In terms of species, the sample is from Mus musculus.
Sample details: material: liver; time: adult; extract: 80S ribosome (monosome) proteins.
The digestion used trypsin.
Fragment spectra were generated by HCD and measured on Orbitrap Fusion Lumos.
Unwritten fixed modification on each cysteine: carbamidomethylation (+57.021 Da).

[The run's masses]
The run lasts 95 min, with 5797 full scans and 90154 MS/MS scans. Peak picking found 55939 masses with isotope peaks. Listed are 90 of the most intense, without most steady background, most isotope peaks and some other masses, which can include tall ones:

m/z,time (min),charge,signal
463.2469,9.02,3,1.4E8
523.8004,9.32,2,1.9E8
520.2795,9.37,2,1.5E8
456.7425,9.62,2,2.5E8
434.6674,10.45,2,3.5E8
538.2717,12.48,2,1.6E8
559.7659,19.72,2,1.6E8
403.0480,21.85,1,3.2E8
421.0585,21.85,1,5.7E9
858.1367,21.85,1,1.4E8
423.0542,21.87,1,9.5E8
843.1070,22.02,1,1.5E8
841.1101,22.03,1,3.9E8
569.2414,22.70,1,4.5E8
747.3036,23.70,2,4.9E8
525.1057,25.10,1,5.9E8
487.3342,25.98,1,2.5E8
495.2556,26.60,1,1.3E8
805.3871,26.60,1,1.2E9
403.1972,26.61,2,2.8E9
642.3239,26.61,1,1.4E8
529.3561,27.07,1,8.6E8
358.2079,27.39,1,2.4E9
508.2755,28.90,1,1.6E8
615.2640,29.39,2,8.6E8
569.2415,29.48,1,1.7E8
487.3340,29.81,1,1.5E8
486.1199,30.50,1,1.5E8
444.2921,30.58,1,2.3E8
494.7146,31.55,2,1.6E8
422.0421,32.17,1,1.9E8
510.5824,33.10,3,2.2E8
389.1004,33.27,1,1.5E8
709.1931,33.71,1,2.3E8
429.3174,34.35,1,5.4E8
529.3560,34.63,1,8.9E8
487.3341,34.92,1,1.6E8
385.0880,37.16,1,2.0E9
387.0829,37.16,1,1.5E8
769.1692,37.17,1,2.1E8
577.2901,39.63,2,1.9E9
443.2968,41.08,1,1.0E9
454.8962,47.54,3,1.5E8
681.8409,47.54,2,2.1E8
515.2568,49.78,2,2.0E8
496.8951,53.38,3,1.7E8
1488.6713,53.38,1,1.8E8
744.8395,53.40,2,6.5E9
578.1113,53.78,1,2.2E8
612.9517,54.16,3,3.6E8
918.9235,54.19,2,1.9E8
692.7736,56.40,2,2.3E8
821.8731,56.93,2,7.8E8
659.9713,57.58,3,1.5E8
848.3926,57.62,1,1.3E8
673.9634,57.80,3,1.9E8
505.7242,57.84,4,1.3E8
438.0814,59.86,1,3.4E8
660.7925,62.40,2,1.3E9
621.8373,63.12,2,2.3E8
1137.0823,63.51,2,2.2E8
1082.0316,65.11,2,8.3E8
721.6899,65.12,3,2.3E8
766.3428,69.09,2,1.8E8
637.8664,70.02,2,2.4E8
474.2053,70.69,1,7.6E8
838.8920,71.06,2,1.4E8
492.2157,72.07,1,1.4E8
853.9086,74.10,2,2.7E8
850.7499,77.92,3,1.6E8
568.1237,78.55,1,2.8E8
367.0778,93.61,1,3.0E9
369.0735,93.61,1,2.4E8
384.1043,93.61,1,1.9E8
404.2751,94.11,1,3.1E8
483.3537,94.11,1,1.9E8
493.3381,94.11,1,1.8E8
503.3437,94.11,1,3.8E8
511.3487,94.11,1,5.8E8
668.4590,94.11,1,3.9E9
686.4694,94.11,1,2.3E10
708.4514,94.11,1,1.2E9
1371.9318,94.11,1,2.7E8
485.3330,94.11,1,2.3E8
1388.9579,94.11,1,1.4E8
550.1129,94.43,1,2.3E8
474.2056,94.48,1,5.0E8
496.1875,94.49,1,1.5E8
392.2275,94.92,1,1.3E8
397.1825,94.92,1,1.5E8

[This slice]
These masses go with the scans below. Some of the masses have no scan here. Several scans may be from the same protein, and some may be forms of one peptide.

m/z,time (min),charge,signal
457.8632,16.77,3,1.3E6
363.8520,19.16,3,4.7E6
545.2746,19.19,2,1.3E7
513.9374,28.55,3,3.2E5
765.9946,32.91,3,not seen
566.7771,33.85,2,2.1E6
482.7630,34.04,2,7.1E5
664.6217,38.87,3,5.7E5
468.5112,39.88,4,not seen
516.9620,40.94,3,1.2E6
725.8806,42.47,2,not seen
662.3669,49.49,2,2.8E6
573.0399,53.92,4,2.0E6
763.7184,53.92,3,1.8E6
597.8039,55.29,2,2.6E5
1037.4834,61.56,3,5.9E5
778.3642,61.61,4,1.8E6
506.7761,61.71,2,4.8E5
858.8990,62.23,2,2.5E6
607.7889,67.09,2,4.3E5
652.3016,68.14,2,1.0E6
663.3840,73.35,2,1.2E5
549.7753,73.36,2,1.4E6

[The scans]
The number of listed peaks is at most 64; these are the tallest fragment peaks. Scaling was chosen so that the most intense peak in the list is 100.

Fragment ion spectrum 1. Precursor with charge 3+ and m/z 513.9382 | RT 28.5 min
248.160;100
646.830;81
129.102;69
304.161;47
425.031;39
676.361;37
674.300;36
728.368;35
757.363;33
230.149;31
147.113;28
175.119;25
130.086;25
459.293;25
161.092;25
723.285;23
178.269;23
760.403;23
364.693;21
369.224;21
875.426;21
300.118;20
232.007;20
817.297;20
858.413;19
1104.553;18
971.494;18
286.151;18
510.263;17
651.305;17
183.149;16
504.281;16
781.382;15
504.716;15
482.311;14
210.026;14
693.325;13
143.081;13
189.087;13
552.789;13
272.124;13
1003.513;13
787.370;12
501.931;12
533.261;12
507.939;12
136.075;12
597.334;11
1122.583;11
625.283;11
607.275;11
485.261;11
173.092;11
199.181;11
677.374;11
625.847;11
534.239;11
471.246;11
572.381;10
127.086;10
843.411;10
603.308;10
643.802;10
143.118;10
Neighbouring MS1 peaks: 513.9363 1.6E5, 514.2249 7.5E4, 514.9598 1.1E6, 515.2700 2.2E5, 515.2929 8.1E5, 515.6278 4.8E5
Candidate peptides: {"STTKDLLFRDDTK": "probable"}
Source protein: Serotransferrin (Tf, Q921I1)
Matched peaks: {"129.102": "y1-H2O", "130.086": "y1-NH3", "147.113": "y1", "161.092": "a2", "173.092": "y3-H2O^2+", "189.087": "b2", "230.149": "y2-H2O", "248.160": "y2", "272.124": "b3-H2O", "504.281": "y8^2+", "507.939": "precursor-H2O^3+", "533.261": "b5", "552.789": "y9-H2O^2+", "625.847": "y10^2+", "646.830": "b11^2+", "676.361": "y11^2+", "781.382": "y6", "1104.553": "y9-H2O", "1122.583": "y9"}

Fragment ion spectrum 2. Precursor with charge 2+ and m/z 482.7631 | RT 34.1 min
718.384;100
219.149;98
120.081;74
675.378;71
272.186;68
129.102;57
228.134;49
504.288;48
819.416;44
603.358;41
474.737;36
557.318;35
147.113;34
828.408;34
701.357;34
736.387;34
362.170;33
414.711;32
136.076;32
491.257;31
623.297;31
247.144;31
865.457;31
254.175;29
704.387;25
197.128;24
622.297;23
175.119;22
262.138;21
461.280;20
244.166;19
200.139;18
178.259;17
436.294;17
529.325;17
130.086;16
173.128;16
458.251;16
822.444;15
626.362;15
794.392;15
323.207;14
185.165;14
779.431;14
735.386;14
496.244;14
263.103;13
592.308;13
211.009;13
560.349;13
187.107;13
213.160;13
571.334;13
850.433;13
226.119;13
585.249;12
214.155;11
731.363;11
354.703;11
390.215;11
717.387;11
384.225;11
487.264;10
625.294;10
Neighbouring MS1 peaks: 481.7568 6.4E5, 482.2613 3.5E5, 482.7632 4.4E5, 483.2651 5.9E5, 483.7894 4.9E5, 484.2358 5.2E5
Candidate peptides: {"VFDVTK(+43.01)GR": "probable"}
Source protein: Membrane-associated progesterone receptor component 1 (Pgrmc1, O55022)
Matched peaks: {"120.081": "F immonium", "175.119": "y1", "219.149": "a2", "247.144": "b2", "362.170": "b3", "487.264": "y4-NH3", "504.288": "y4", "603.358": "y5", "701.357": "y6-NH3", "718.384": "y6", "865.457": "y7"}

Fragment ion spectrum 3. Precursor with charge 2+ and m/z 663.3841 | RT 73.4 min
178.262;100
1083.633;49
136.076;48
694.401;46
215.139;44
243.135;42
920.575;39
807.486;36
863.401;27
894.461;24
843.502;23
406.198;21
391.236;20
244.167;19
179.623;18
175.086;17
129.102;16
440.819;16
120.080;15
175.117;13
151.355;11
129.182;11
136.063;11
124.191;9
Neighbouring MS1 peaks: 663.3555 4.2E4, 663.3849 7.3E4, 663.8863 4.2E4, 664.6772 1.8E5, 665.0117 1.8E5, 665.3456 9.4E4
Candidate peptides: {"ELYLLFRPFK": "confident"}
Source protein: RNA-binding protein with multiple splicing 2 (Rbpms2, Q8VC52) (or a close relative)
Matched peaks: {"120.080": "F immonium", "129.102": "y1-H2O", "136.076": "Y immonium", "215.139": "a2", "243.135": "b2", "391.236": "y3", "406.198": "b3", "694.401": "y5", "807.486": "y6", "920.575": "y7", "1083.633": "y8"}

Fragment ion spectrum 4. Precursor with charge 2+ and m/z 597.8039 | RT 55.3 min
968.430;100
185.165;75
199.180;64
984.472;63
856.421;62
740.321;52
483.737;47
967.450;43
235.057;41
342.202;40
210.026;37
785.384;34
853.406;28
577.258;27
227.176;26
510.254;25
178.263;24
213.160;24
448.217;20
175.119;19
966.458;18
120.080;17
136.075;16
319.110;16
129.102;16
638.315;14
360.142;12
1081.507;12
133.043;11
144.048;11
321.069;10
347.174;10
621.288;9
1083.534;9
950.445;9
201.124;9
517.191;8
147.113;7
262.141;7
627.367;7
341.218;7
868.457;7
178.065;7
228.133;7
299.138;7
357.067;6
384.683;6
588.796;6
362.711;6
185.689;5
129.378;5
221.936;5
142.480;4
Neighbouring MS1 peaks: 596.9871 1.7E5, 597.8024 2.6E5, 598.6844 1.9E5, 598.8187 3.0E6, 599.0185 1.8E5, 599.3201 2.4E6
Candidate peptides: {"LLDLYESADR": "confident"}
Source protein: Superkiller complex protein 3 (Skic3, F8VPK0)
Matched peaks: {"136.075": "Y immonium", "175.119": "y1", "199.180": "a2", "227.176": "b2", "342.202": "b3", "448.217": "y4", "577.258": "y5", "588.796": "precursor-H2O^2+", "740.321": "y6", "853.406": "y7", "968.430": "y8", "1081.507": "y9"}

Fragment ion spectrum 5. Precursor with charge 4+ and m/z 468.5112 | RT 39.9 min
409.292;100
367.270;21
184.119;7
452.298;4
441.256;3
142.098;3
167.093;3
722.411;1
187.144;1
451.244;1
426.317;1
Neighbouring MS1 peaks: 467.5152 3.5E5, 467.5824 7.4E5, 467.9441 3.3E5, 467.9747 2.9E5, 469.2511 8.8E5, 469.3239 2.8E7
Candidate peptides: {"GGAVAGNVAHILDLNHGKK": "possible"}
Source protein: Superkiller complex protein 3 (Skic3, F8VPK0), if the peptide is right
Matched peaks: none made

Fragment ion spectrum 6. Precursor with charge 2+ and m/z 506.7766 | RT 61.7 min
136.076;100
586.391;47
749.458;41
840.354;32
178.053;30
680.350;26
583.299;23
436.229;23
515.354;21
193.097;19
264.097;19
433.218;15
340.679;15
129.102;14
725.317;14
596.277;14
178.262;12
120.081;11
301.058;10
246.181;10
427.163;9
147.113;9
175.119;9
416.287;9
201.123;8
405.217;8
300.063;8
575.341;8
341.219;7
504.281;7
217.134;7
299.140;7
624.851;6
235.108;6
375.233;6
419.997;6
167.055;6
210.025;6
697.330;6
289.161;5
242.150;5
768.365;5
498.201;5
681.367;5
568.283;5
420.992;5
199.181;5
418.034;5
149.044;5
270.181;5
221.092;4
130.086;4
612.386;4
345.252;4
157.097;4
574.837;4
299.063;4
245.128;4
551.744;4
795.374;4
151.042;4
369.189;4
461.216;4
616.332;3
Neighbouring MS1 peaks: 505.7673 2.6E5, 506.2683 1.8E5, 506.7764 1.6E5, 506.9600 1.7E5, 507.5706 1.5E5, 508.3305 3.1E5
Candidate peptides: {"(+43.01)-GYYAVAVVK": "probable"}
Source protein: Serotransferrin (Tf, Q921I1)
Matched peaks: {"129.102": "y1-H2O", "130.086": "y1-NH3", "136.076": "Y immonium", "147.113": "y1", "242.150": "int AVA", "246.181": "y2", "264.097": "b2", "270.181": "int VAV", "341.219": "int AVAV", "345.252": "y3", "375.233": "y7^2+", "405.217": "int YAVA", "416.287": "y4", "427.163": "b3", "498.201": "b4", "515.354": "y5", "586.391": "y6", "749.458": "y7"}

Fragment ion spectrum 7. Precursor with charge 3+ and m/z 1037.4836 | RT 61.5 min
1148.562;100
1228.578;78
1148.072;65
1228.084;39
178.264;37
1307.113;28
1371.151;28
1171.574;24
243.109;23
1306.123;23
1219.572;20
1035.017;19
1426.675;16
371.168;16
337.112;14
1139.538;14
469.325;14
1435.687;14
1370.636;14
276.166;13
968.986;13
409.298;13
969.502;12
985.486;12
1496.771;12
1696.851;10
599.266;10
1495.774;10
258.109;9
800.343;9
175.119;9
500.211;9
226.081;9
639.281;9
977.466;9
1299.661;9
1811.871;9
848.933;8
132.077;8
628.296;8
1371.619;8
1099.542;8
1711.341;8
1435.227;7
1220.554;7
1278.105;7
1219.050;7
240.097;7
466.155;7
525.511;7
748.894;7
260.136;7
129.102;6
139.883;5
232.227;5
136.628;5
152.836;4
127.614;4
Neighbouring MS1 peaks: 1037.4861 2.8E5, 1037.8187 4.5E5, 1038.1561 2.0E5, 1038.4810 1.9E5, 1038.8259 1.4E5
Candidate peptides: {"NQQEGVCPEGSIDNSPVKWCALSHLER": "confident"}
Source protein: Serotransferrin (Tf, Q921I1)
Matched peaks: {"175.119": "y1", "226.081": "b2-NH3", "240.097": "int QE-H2O", "243.109": "b2", "258.109": "int QE", "371.168": "b3", "500.211": "b4", "599.266": "int PEGSID", "639.281": "b6-NH3", "848.933": "y14^2+", "985.486": "y8", "1035.017": "y18^2+", "1099.542": "y19^2+", "1139.538": "y20-NH3^2+", "1148.072": "y20^2+", "1171.574": "y9", "1219.572": "y21-NH3^2+", "1228.084": "y21^2+", "1228.578": "y21^2+ isotope", "1299.661": "y10", "1306.123": "y23^2+", "1370.636": "y24^2+", "1495.774": "y12", "1496.771": "y12 isotope", "1696.851": "y14", "1811.871": "y15"}

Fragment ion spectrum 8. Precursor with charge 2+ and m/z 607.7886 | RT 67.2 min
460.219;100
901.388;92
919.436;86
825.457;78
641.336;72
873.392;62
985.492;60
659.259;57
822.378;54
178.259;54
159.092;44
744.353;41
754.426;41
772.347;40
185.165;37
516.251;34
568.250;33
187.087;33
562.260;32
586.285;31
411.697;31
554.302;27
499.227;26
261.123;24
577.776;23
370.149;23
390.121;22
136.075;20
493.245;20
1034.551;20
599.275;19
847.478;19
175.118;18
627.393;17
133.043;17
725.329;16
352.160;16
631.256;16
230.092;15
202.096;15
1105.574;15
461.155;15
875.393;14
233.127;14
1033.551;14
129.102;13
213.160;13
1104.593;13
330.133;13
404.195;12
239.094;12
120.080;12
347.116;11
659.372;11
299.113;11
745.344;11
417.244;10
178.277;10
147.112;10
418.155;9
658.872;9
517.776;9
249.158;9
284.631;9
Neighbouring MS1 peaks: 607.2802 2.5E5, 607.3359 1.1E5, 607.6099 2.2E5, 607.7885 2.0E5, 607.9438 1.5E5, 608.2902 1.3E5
Candidate peptides: {"(+43.01)-WCALSHLER": "probable"}
Source protein: Serotransferrin (Tf, Q921I1)
Matched peaks: {"133.043": "C(cam) immonium", "159.092": "W immonium", "175.118": "y1", "202.096": "a1", "230.092": "b1", "390.121": "b2", "417.244": "y3", "461.155": "b3", "493.245": "y8^2+", "554.302": "y4", "599.275": "precursor-NH3^2+", "641.336": "y5", "754.426": "y6", "825.457": "y7", "985.492": "y8"}

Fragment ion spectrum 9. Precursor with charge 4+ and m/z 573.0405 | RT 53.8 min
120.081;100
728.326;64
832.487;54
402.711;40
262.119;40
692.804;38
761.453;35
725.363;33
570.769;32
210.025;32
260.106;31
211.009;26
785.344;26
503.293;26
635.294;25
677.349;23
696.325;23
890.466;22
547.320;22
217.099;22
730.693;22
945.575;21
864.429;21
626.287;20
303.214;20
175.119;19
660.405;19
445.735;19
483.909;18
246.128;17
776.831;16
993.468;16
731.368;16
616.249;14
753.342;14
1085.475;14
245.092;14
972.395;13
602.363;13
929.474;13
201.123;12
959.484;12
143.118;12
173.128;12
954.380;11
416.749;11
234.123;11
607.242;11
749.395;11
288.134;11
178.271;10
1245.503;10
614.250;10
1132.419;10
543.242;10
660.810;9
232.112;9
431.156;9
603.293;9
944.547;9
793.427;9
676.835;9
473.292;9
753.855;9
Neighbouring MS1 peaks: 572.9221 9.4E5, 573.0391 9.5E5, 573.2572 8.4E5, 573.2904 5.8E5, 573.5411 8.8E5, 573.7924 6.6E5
Candidate peptides: {"VCIDSEHSSDTLLATLNKTGK": "probable"}
Source protein: Copper transport protein ATOX1 (Atox1, O08997)
Matched peaks: {"232.112": "a2", "260.106": "b2", "416.749": "y8^2+", "473.292": "y9^2+", "547.320": "y5", "607.242": "b11-H2O^2+", "616.249": "b11^2+", "660.405": "y6", "677.349": "y19^3+", "730.693": "y20^3+", "761.453": "y7", "793.427": "y15^2+", "832.487": "y8", "945.575": "y9"}
Probably mixed in: FNADEFEDM(+15.99)VAEKR, charge 3, m/z 572.92; its peaks: y1 175.119, b2 262.119, y2 303.214, y4 503.293, y5 602.363, y6 749.395, y7 864.429, y8 993.468

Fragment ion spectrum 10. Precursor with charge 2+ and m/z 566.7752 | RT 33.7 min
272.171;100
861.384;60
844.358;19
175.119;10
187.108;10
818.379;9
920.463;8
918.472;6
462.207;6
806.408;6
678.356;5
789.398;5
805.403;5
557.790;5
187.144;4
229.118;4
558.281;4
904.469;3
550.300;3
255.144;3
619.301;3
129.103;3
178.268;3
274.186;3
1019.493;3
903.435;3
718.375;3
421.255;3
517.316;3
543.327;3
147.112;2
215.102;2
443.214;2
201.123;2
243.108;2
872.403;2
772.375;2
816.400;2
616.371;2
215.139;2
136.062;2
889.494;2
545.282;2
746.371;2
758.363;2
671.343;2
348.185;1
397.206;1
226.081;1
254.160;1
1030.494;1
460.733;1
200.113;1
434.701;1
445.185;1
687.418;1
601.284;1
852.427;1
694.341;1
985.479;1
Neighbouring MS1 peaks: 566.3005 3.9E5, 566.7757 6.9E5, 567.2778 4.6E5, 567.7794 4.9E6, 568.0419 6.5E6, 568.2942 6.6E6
Candidate peptides: {"(+43.01)-RFDGVQDPR": "probable"}
Source protein: Membrane-associated progesterone receptor component 1 (Pgrmc1, O55022)
Matched peaks: {"175.119": "y1", "200.113": "b1", "254.160": "y2-H2O", "255.144": "y2-NH3", "272.171": "y2", "445.185": "b3-NH3", "462.207": "b3", "601.284": "b5-NH3", "671.343": "y6", "746.371": "b6", "844.358": "b7-NH3", "861.384": "b7"}

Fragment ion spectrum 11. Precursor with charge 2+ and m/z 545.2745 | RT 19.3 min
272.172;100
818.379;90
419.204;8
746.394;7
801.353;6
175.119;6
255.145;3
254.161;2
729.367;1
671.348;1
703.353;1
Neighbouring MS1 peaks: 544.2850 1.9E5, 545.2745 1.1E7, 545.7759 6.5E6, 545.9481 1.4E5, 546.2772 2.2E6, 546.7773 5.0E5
Against scan 10, the neutral mass is about 43.00 Da lighter. Shared peaks include that scan's y1, y2 and y6. Moved by the same mass: that scan's b3 to 419.204, b6 to 703.353, b7 to 818.379.
Candidate peptides: {"RFDGVQDPR": "confident"}
Source protein: Membrane-associated progesterone receptor component 1 (Pgrmc1, O55022)
Matched peaks: {"175.119": "y1", "254.161": "y2-H2O", "255.145": "y2-NH3", "272.172": "y2", "419.204": "b3", "671.348": "y6", "703.353": "b6", "801.353": "b7-NH3", "818.379": "b7"}

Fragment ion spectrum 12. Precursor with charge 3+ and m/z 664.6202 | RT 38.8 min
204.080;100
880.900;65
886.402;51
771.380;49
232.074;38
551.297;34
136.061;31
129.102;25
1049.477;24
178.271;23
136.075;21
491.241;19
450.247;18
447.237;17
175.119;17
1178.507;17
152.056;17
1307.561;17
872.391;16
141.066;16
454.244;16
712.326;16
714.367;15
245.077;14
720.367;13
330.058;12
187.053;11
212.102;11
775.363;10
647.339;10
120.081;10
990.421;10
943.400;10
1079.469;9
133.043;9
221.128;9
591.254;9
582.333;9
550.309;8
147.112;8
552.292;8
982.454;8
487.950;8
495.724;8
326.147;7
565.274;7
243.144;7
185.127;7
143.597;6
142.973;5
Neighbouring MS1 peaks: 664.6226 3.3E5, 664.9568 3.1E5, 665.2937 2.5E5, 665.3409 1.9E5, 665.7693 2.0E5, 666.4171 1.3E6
Candidate peptides: {"CAPNNKEEYN(+0.98)GYTGAFR": "confident"}
Source protein: Serotransferrin (Tf, Q921I1)
Matched peaks: {"120.081": "F immonium", "133.043": "a1", "136.075": "Y immonium", "175.119": "y1", "204.080": "a2", "212.102": "int PN", "232.074": "b2", "243.144": "int NK", "326.147": "int PNN", "450.247": "y4", "454.244": "int PNNK", "551.297": "y5", "712.326": "int PNNKEE", "714.367": "y6", "771.380": "y7", "775.363": "y13^2+", "872.391": "y15-NH3^2+", "880.900": "y15^2+", "886.402": "y8", "943.400": "b8", "1049.477": "y9", "1178.507": "y10", "1307.561": "y11"}

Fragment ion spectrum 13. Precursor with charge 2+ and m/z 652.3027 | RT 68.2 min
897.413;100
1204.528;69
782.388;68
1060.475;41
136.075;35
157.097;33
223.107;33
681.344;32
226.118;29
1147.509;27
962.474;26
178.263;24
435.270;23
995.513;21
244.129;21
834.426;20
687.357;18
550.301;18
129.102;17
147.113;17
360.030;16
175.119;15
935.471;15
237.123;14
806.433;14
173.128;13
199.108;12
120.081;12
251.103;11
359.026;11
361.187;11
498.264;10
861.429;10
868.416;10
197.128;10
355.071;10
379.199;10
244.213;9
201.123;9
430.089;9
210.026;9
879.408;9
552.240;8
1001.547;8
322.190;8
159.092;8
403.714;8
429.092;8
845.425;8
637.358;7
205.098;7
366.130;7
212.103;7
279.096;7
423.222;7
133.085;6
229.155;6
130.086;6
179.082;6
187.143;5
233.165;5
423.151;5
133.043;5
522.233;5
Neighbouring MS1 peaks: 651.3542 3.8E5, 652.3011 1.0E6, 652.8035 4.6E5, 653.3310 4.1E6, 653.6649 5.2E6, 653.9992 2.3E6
Candidate peptides: {"VGSYDTMDLFR": "confident"}
Source protein: Superkiller complex protein 3 (Skic3, F8VPK0)
Matched peaks: {"120.081": "F immonium", "129.102": "a2", "136.075": "Y immonium", "157.097": "b2", "175.119": "y1", "223.107": "int SY-CO", "226.118": "b3-H2O", "244.129": "b3", "251.103": "int SY", "279.096": "int YD", "322.190": "y2", "366.130": "int SYD", "423.151": "int GSYD", "435.270": "y3", "522.233": "y8-NH3^2+", "550.301": "y4", "681.344": "y5", "782.388": "y6", "879.408": "y7-H2O", "897.413": "y7", "1060.475": "y8", "1147.509": "y9", "1204.528": "y10"}

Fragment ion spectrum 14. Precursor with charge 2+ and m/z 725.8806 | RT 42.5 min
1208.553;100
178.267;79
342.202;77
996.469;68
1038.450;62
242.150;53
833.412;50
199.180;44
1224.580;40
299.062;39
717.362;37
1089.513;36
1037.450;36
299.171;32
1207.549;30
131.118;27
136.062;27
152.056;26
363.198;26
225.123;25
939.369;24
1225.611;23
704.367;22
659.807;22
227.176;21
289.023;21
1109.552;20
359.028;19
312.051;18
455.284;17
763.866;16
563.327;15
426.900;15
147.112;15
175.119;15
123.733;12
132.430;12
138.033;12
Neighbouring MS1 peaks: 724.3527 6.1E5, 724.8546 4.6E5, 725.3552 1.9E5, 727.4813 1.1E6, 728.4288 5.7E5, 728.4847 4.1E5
Against scan 4, this peptide measures about 256.15 Da heavier. Shared peaks include that scan's b2 and b3. Shifted by that mass: scan 4's y4 to 704.367 (y6 here), y5 to 833.412 (y7 here), y6 to 996.469 (y8 here), y7 to 1109.552 (y9 here), y8 to 1224.580 (y10 here).
Candidate peptides: {"LLDLYESADRQK": "confident"}
Source protein: Superkiller complex protein 3 (Skic3, F8VPK0)
Matched peaks: {"147.112": "y1", "199.180": "a2", "227.176": "b2", "342.202": "b3", "455.284": "b4", "704.367": "y6", "717.362": "precursor-NH3^2+", "833.412": "y7", "996.469": "y8", "1109.552": "y9", "1207.549": "y10-NH3", "1224.580": "y10"}

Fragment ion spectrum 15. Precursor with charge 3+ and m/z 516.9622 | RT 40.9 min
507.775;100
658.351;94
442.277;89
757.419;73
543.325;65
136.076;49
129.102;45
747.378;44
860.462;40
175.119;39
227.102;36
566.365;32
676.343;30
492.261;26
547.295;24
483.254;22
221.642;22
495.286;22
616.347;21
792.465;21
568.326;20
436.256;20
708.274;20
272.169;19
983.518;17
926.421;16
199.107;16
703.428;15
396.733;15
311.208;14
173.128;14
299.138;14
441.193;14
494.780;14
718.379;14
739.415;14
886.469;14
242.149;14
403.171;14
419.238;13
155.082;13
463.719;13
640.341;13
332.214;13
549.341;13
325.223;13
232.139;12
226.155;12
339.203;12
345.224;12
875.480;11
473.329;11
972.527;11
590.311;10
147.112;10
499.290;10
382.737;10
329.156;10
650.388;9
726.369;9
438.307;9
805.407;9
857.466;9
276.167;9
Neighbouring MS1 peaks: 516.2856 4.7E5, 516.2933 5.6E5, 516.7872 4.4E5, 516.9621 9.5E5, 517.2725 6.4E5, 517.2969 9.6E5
Candidate peptides: {"PKVIQPEVDTPLGR": "confident"}
Source protein: Carboxylesterase 3B (Ces3b, Q8VCU1)
Matched peaks: {"175.119": "y1", "199.107": "int TP", "221.642": "y4^2+", "226.155": "b2", "227.102": "int PE", "232.139": "y2", "242.149": "int IQ", "272.169": "y5^2+", "325.223": "b3", "332.214": "b6^2+", "339.203": "int IQP", "345.224": "y3", "396.733": "b7^2+", "438.307": "b4", "442.277": "y4", "483.254": "y9-H2O^2+", "492.261": "y9^2+", "494.780": "b9-H2O^2+", "543.325": "y5", "549.341": "b5-NH3", "566.365": "b5", "640.341": "y6-H2O", "658.351": "y6", "739.415": "y7-H2O", "757.419": "y7", "792.465": "b7", "886.469": "y8", "983.518": "y9"}

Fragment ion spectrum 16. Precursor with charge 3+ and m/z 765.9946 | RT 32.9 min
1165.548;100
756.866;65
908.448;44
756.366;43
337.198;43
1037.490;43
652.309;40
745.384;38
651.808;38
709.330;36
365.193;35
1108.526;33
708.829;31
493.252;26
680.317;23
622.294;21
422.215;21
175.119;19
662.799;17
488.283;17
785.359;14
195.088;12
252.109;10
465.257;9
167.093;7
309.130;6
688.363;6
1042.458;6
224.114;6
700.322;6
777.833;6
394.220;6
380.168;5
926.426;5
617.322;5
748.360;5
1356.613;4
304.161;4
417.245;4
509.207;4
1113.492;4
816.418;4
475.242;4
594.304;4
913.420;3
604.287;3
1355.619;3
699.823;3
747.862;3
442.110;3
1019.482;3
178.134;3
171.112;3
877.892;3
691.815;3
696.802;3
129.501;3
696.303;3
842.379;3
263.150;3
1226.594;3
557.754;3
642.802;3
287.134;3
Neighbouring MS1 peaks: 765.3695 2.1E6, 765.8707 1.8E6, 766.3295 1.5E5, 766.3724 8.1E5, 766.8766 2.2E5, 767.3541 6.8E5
Candidate peptides: {"EGEEPTVYSDDEEPKDETAR": "probable"}
Source protein: Membrane-associated progesterone receptor component 1 (Pgrmc1, O55022)
Matched peaks: {"175.119": "y1", "287.134": "y5-H2O^2+", "696.303": "y12^2+", "696.802": "y12^2+ isotope", "777.833": "y13^2+", "816.418": "y7", "877.892": "y15^2+", "926.426": "y16^2+"}

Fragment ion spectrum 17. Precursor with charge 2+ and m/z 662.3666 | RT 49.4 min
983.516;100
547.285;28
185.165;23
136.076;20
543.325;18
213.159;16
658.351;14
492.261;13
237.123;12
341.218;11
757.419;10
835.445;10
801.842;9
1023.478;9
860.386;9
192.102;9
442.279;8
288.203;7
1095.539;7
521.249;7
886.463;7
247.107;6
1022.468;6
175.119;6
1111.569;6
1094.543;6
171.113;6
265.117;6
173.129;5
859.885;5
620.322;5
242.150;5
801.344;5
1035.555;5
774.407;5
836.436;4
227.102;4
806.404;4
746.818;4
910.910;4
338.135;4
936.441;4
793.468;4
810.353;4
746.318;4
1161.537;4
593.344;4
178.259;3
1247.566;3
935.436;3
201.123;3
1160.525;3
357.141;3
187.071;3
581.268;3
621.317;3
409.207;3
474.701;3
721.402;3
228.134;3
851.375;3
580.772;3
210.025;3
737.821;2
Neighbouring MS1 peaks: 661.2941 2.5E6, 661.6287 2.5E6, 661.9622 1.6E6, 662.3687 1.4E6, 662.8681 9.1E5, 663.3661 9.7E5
Against scan 15, this peptide measures about 225.15 Da lighter. The peaks in common include scan 15's y1, y4, y5, y6, y7, y8, y9 and y9^2+. Shifted by that mass: that scan's b4 to 213.159 (b2 here), b5 to 341.218 (b3 here).
Candidate peptides: {"VIQPEVDTPLGR": "confident"}
Source protein: Carboxylesterase 3B (Ces3b, Q8VCU1)
Matched peaks: {"171.113": "int LG", "175.119": "y1", "185.165": "a2", "213.159": "b2", "227.102": "int PE", "242.150": "int IQ", "341.218": "b3", "442.279": "y4", "492.261": "y9^2+", "543.325": "y5", "547.285": "y10-H2O^2+", "658.351": "y6", "757.419": "y7", "886.463": "y8", "983.516": "y9", "1094.543": "y10-NH3", "1095.539": "y10-NH3 isotope", "1111.569": "y10"}
Probably mixed in: YTVQDESHSEWVSCVR, charge 3, m/z 661.30; its peaks: b2 265.117, y4 521.249, y5 620.322, y7 935.436, y8 1022.468

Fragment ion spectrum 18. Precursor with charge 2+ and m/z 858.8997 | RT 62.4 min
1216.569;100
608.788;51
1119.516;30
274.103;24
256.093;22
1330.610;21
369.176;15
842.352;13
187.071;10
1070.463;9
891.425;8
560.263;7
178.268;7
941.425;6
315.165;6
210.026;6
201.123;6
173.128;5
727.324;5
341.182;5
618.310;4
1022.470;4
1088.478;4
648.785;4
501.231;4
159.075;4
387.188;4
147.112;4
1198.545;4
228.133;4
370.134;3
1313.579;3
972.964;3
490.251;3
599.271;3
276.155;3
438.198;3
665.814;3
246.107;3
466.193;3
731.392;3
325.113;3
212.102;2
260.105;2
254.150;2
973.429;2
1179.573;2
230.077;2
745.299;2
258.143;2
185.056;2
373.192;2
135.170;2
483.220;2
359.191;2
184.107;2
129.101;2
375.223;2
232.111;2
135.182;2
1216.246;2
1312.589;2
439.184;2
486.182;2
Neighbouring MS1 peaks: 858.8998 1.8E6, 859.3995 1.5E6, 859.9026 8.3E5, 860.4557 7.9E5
Candidate peptides: {"DASINPPMCLQDVEK": "confident"}
Source protein: Carboxylesterase 3B (Ces3b, Q8VCU1)
Matched peaks: {"129.101": "y1-H2O", "147.112": "y1", "159.075": "a2", "173.128": "int SI-CO", "184.107": "int NP-CO", "187.071": "b2", "201.123": "int SI", "212.102": "int NP", "228.133": "int IN", "246.107": "a3", "256.093": "b3-H2O", "258.143": "y2-H2O", "274.103": "b3", "276.155": "y2", "315.165": "int SIN", "359.191": "a4", "369.176": "b4-H2O", "375.223": "y3", "387.188": "b4", "483.220": "b5-H2O", "486.182": "int PPMC", "490.251": "y4", "501.231": "b5", "560.263": "y9^2+", "599.271": "int PPMCL", "608.788": "y10^2+", "618.310": "y5", "665.814": "y11^2+", "727.324": "int PPMCLQ", "731.392": "y6", "745.299": "int PMCLQD", "891.425": "y7", "1022.470": "y8", "1119.516": "y9", "1216.569": "y10", "1312.589": "y11-H2O", "1313.579": "y11-NH3", "1330.610": "y11"}

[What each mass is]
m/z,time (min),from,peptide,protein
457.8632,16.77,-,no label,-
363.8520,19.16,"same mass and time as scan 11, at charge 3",RFDGVQDPR,Pgrmc1
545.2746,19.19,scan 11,RFDGVQDPR,Pgrmc1
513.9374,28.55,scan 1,STTKDLLFRDDTK,Tf
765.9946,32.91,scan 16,EGEEPTVYSDDEEPKDETAR,Pgrmc1
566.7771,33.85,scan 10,(+43.01)-RFDGVQDPR,Pgrmc1
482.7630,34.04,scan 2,VFDVTK(+43.01)GR,Pgrmc1
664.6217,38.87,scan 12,CAPNNKEEYN(+0.98)GYTGAFR,Tf
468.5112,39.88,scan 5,GGAVAGNVAHILDLNHGKK (uncertain),"Skic3, if the peptide is right"
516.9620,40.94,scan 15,PKVIQPEVDTPLGR,Ces3b
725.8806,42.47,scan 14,LLDLYESADRQK,Skic3
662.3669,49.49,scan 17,VIQPEVDTPLGR,Ces3b
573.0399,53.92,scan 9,VCIDSEHSSDTLLATLNKTGK,Atox1
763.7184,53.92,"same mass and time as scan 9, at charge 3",VCIDSEHSSDTLLATLNKTGK,Atox1
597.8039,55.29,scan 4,LLDLYESADR,Skic3
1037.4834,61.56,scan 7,NQQEGVCPEGSIDNSPVKWCALSHLER,Tf
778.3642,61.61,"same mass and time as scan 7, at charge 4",NQQEGVCPEGSIDNSPVKWCALSHLER,Tf
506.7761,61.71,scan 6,(+43.01)-GYYAVAVVK,Tf
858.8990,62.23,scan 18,DASINPPMCLQDVEK,Ces3b
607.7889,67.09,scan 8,(+43.01)-WCALSHLER,Tf
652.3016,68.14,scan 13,VGSYDTMDLFR,Skic3
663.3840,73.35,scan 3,ELYLLFRPFK,Rbpms2 (or a close relative)
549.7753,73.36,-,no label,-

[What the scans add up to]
- Scans 1, 6, 7, 8 and 12: 5 peptides of Serotransferrin (Tf, Q921I1). These scans cover residues 344-370, 447-455, 526-542 and 642-654 of its 697 residues.
- Scans 2, 10, 11 and 16: 3 peptides of Membrane-associated progesterone receptor component 1 (Pgrmc1, O55022). These scans cover residues 80-88, 97-104 and 173-192 of its 195 residues.
- Scans 4, 13 and 14: 3 peptides of Superkiller complex protein 3 (Skic3, F8VPK0). These scans cover residues 103-114 and 908-918 of its 1563 residues. Scan 5 may belong here too.
- Scans 15, 17 and 18: 3 peptides of Carboxylesterase 3B (Ces3b, Q8VCU1). These scans cover residues 32-45 and 92-106 of its 571 residues.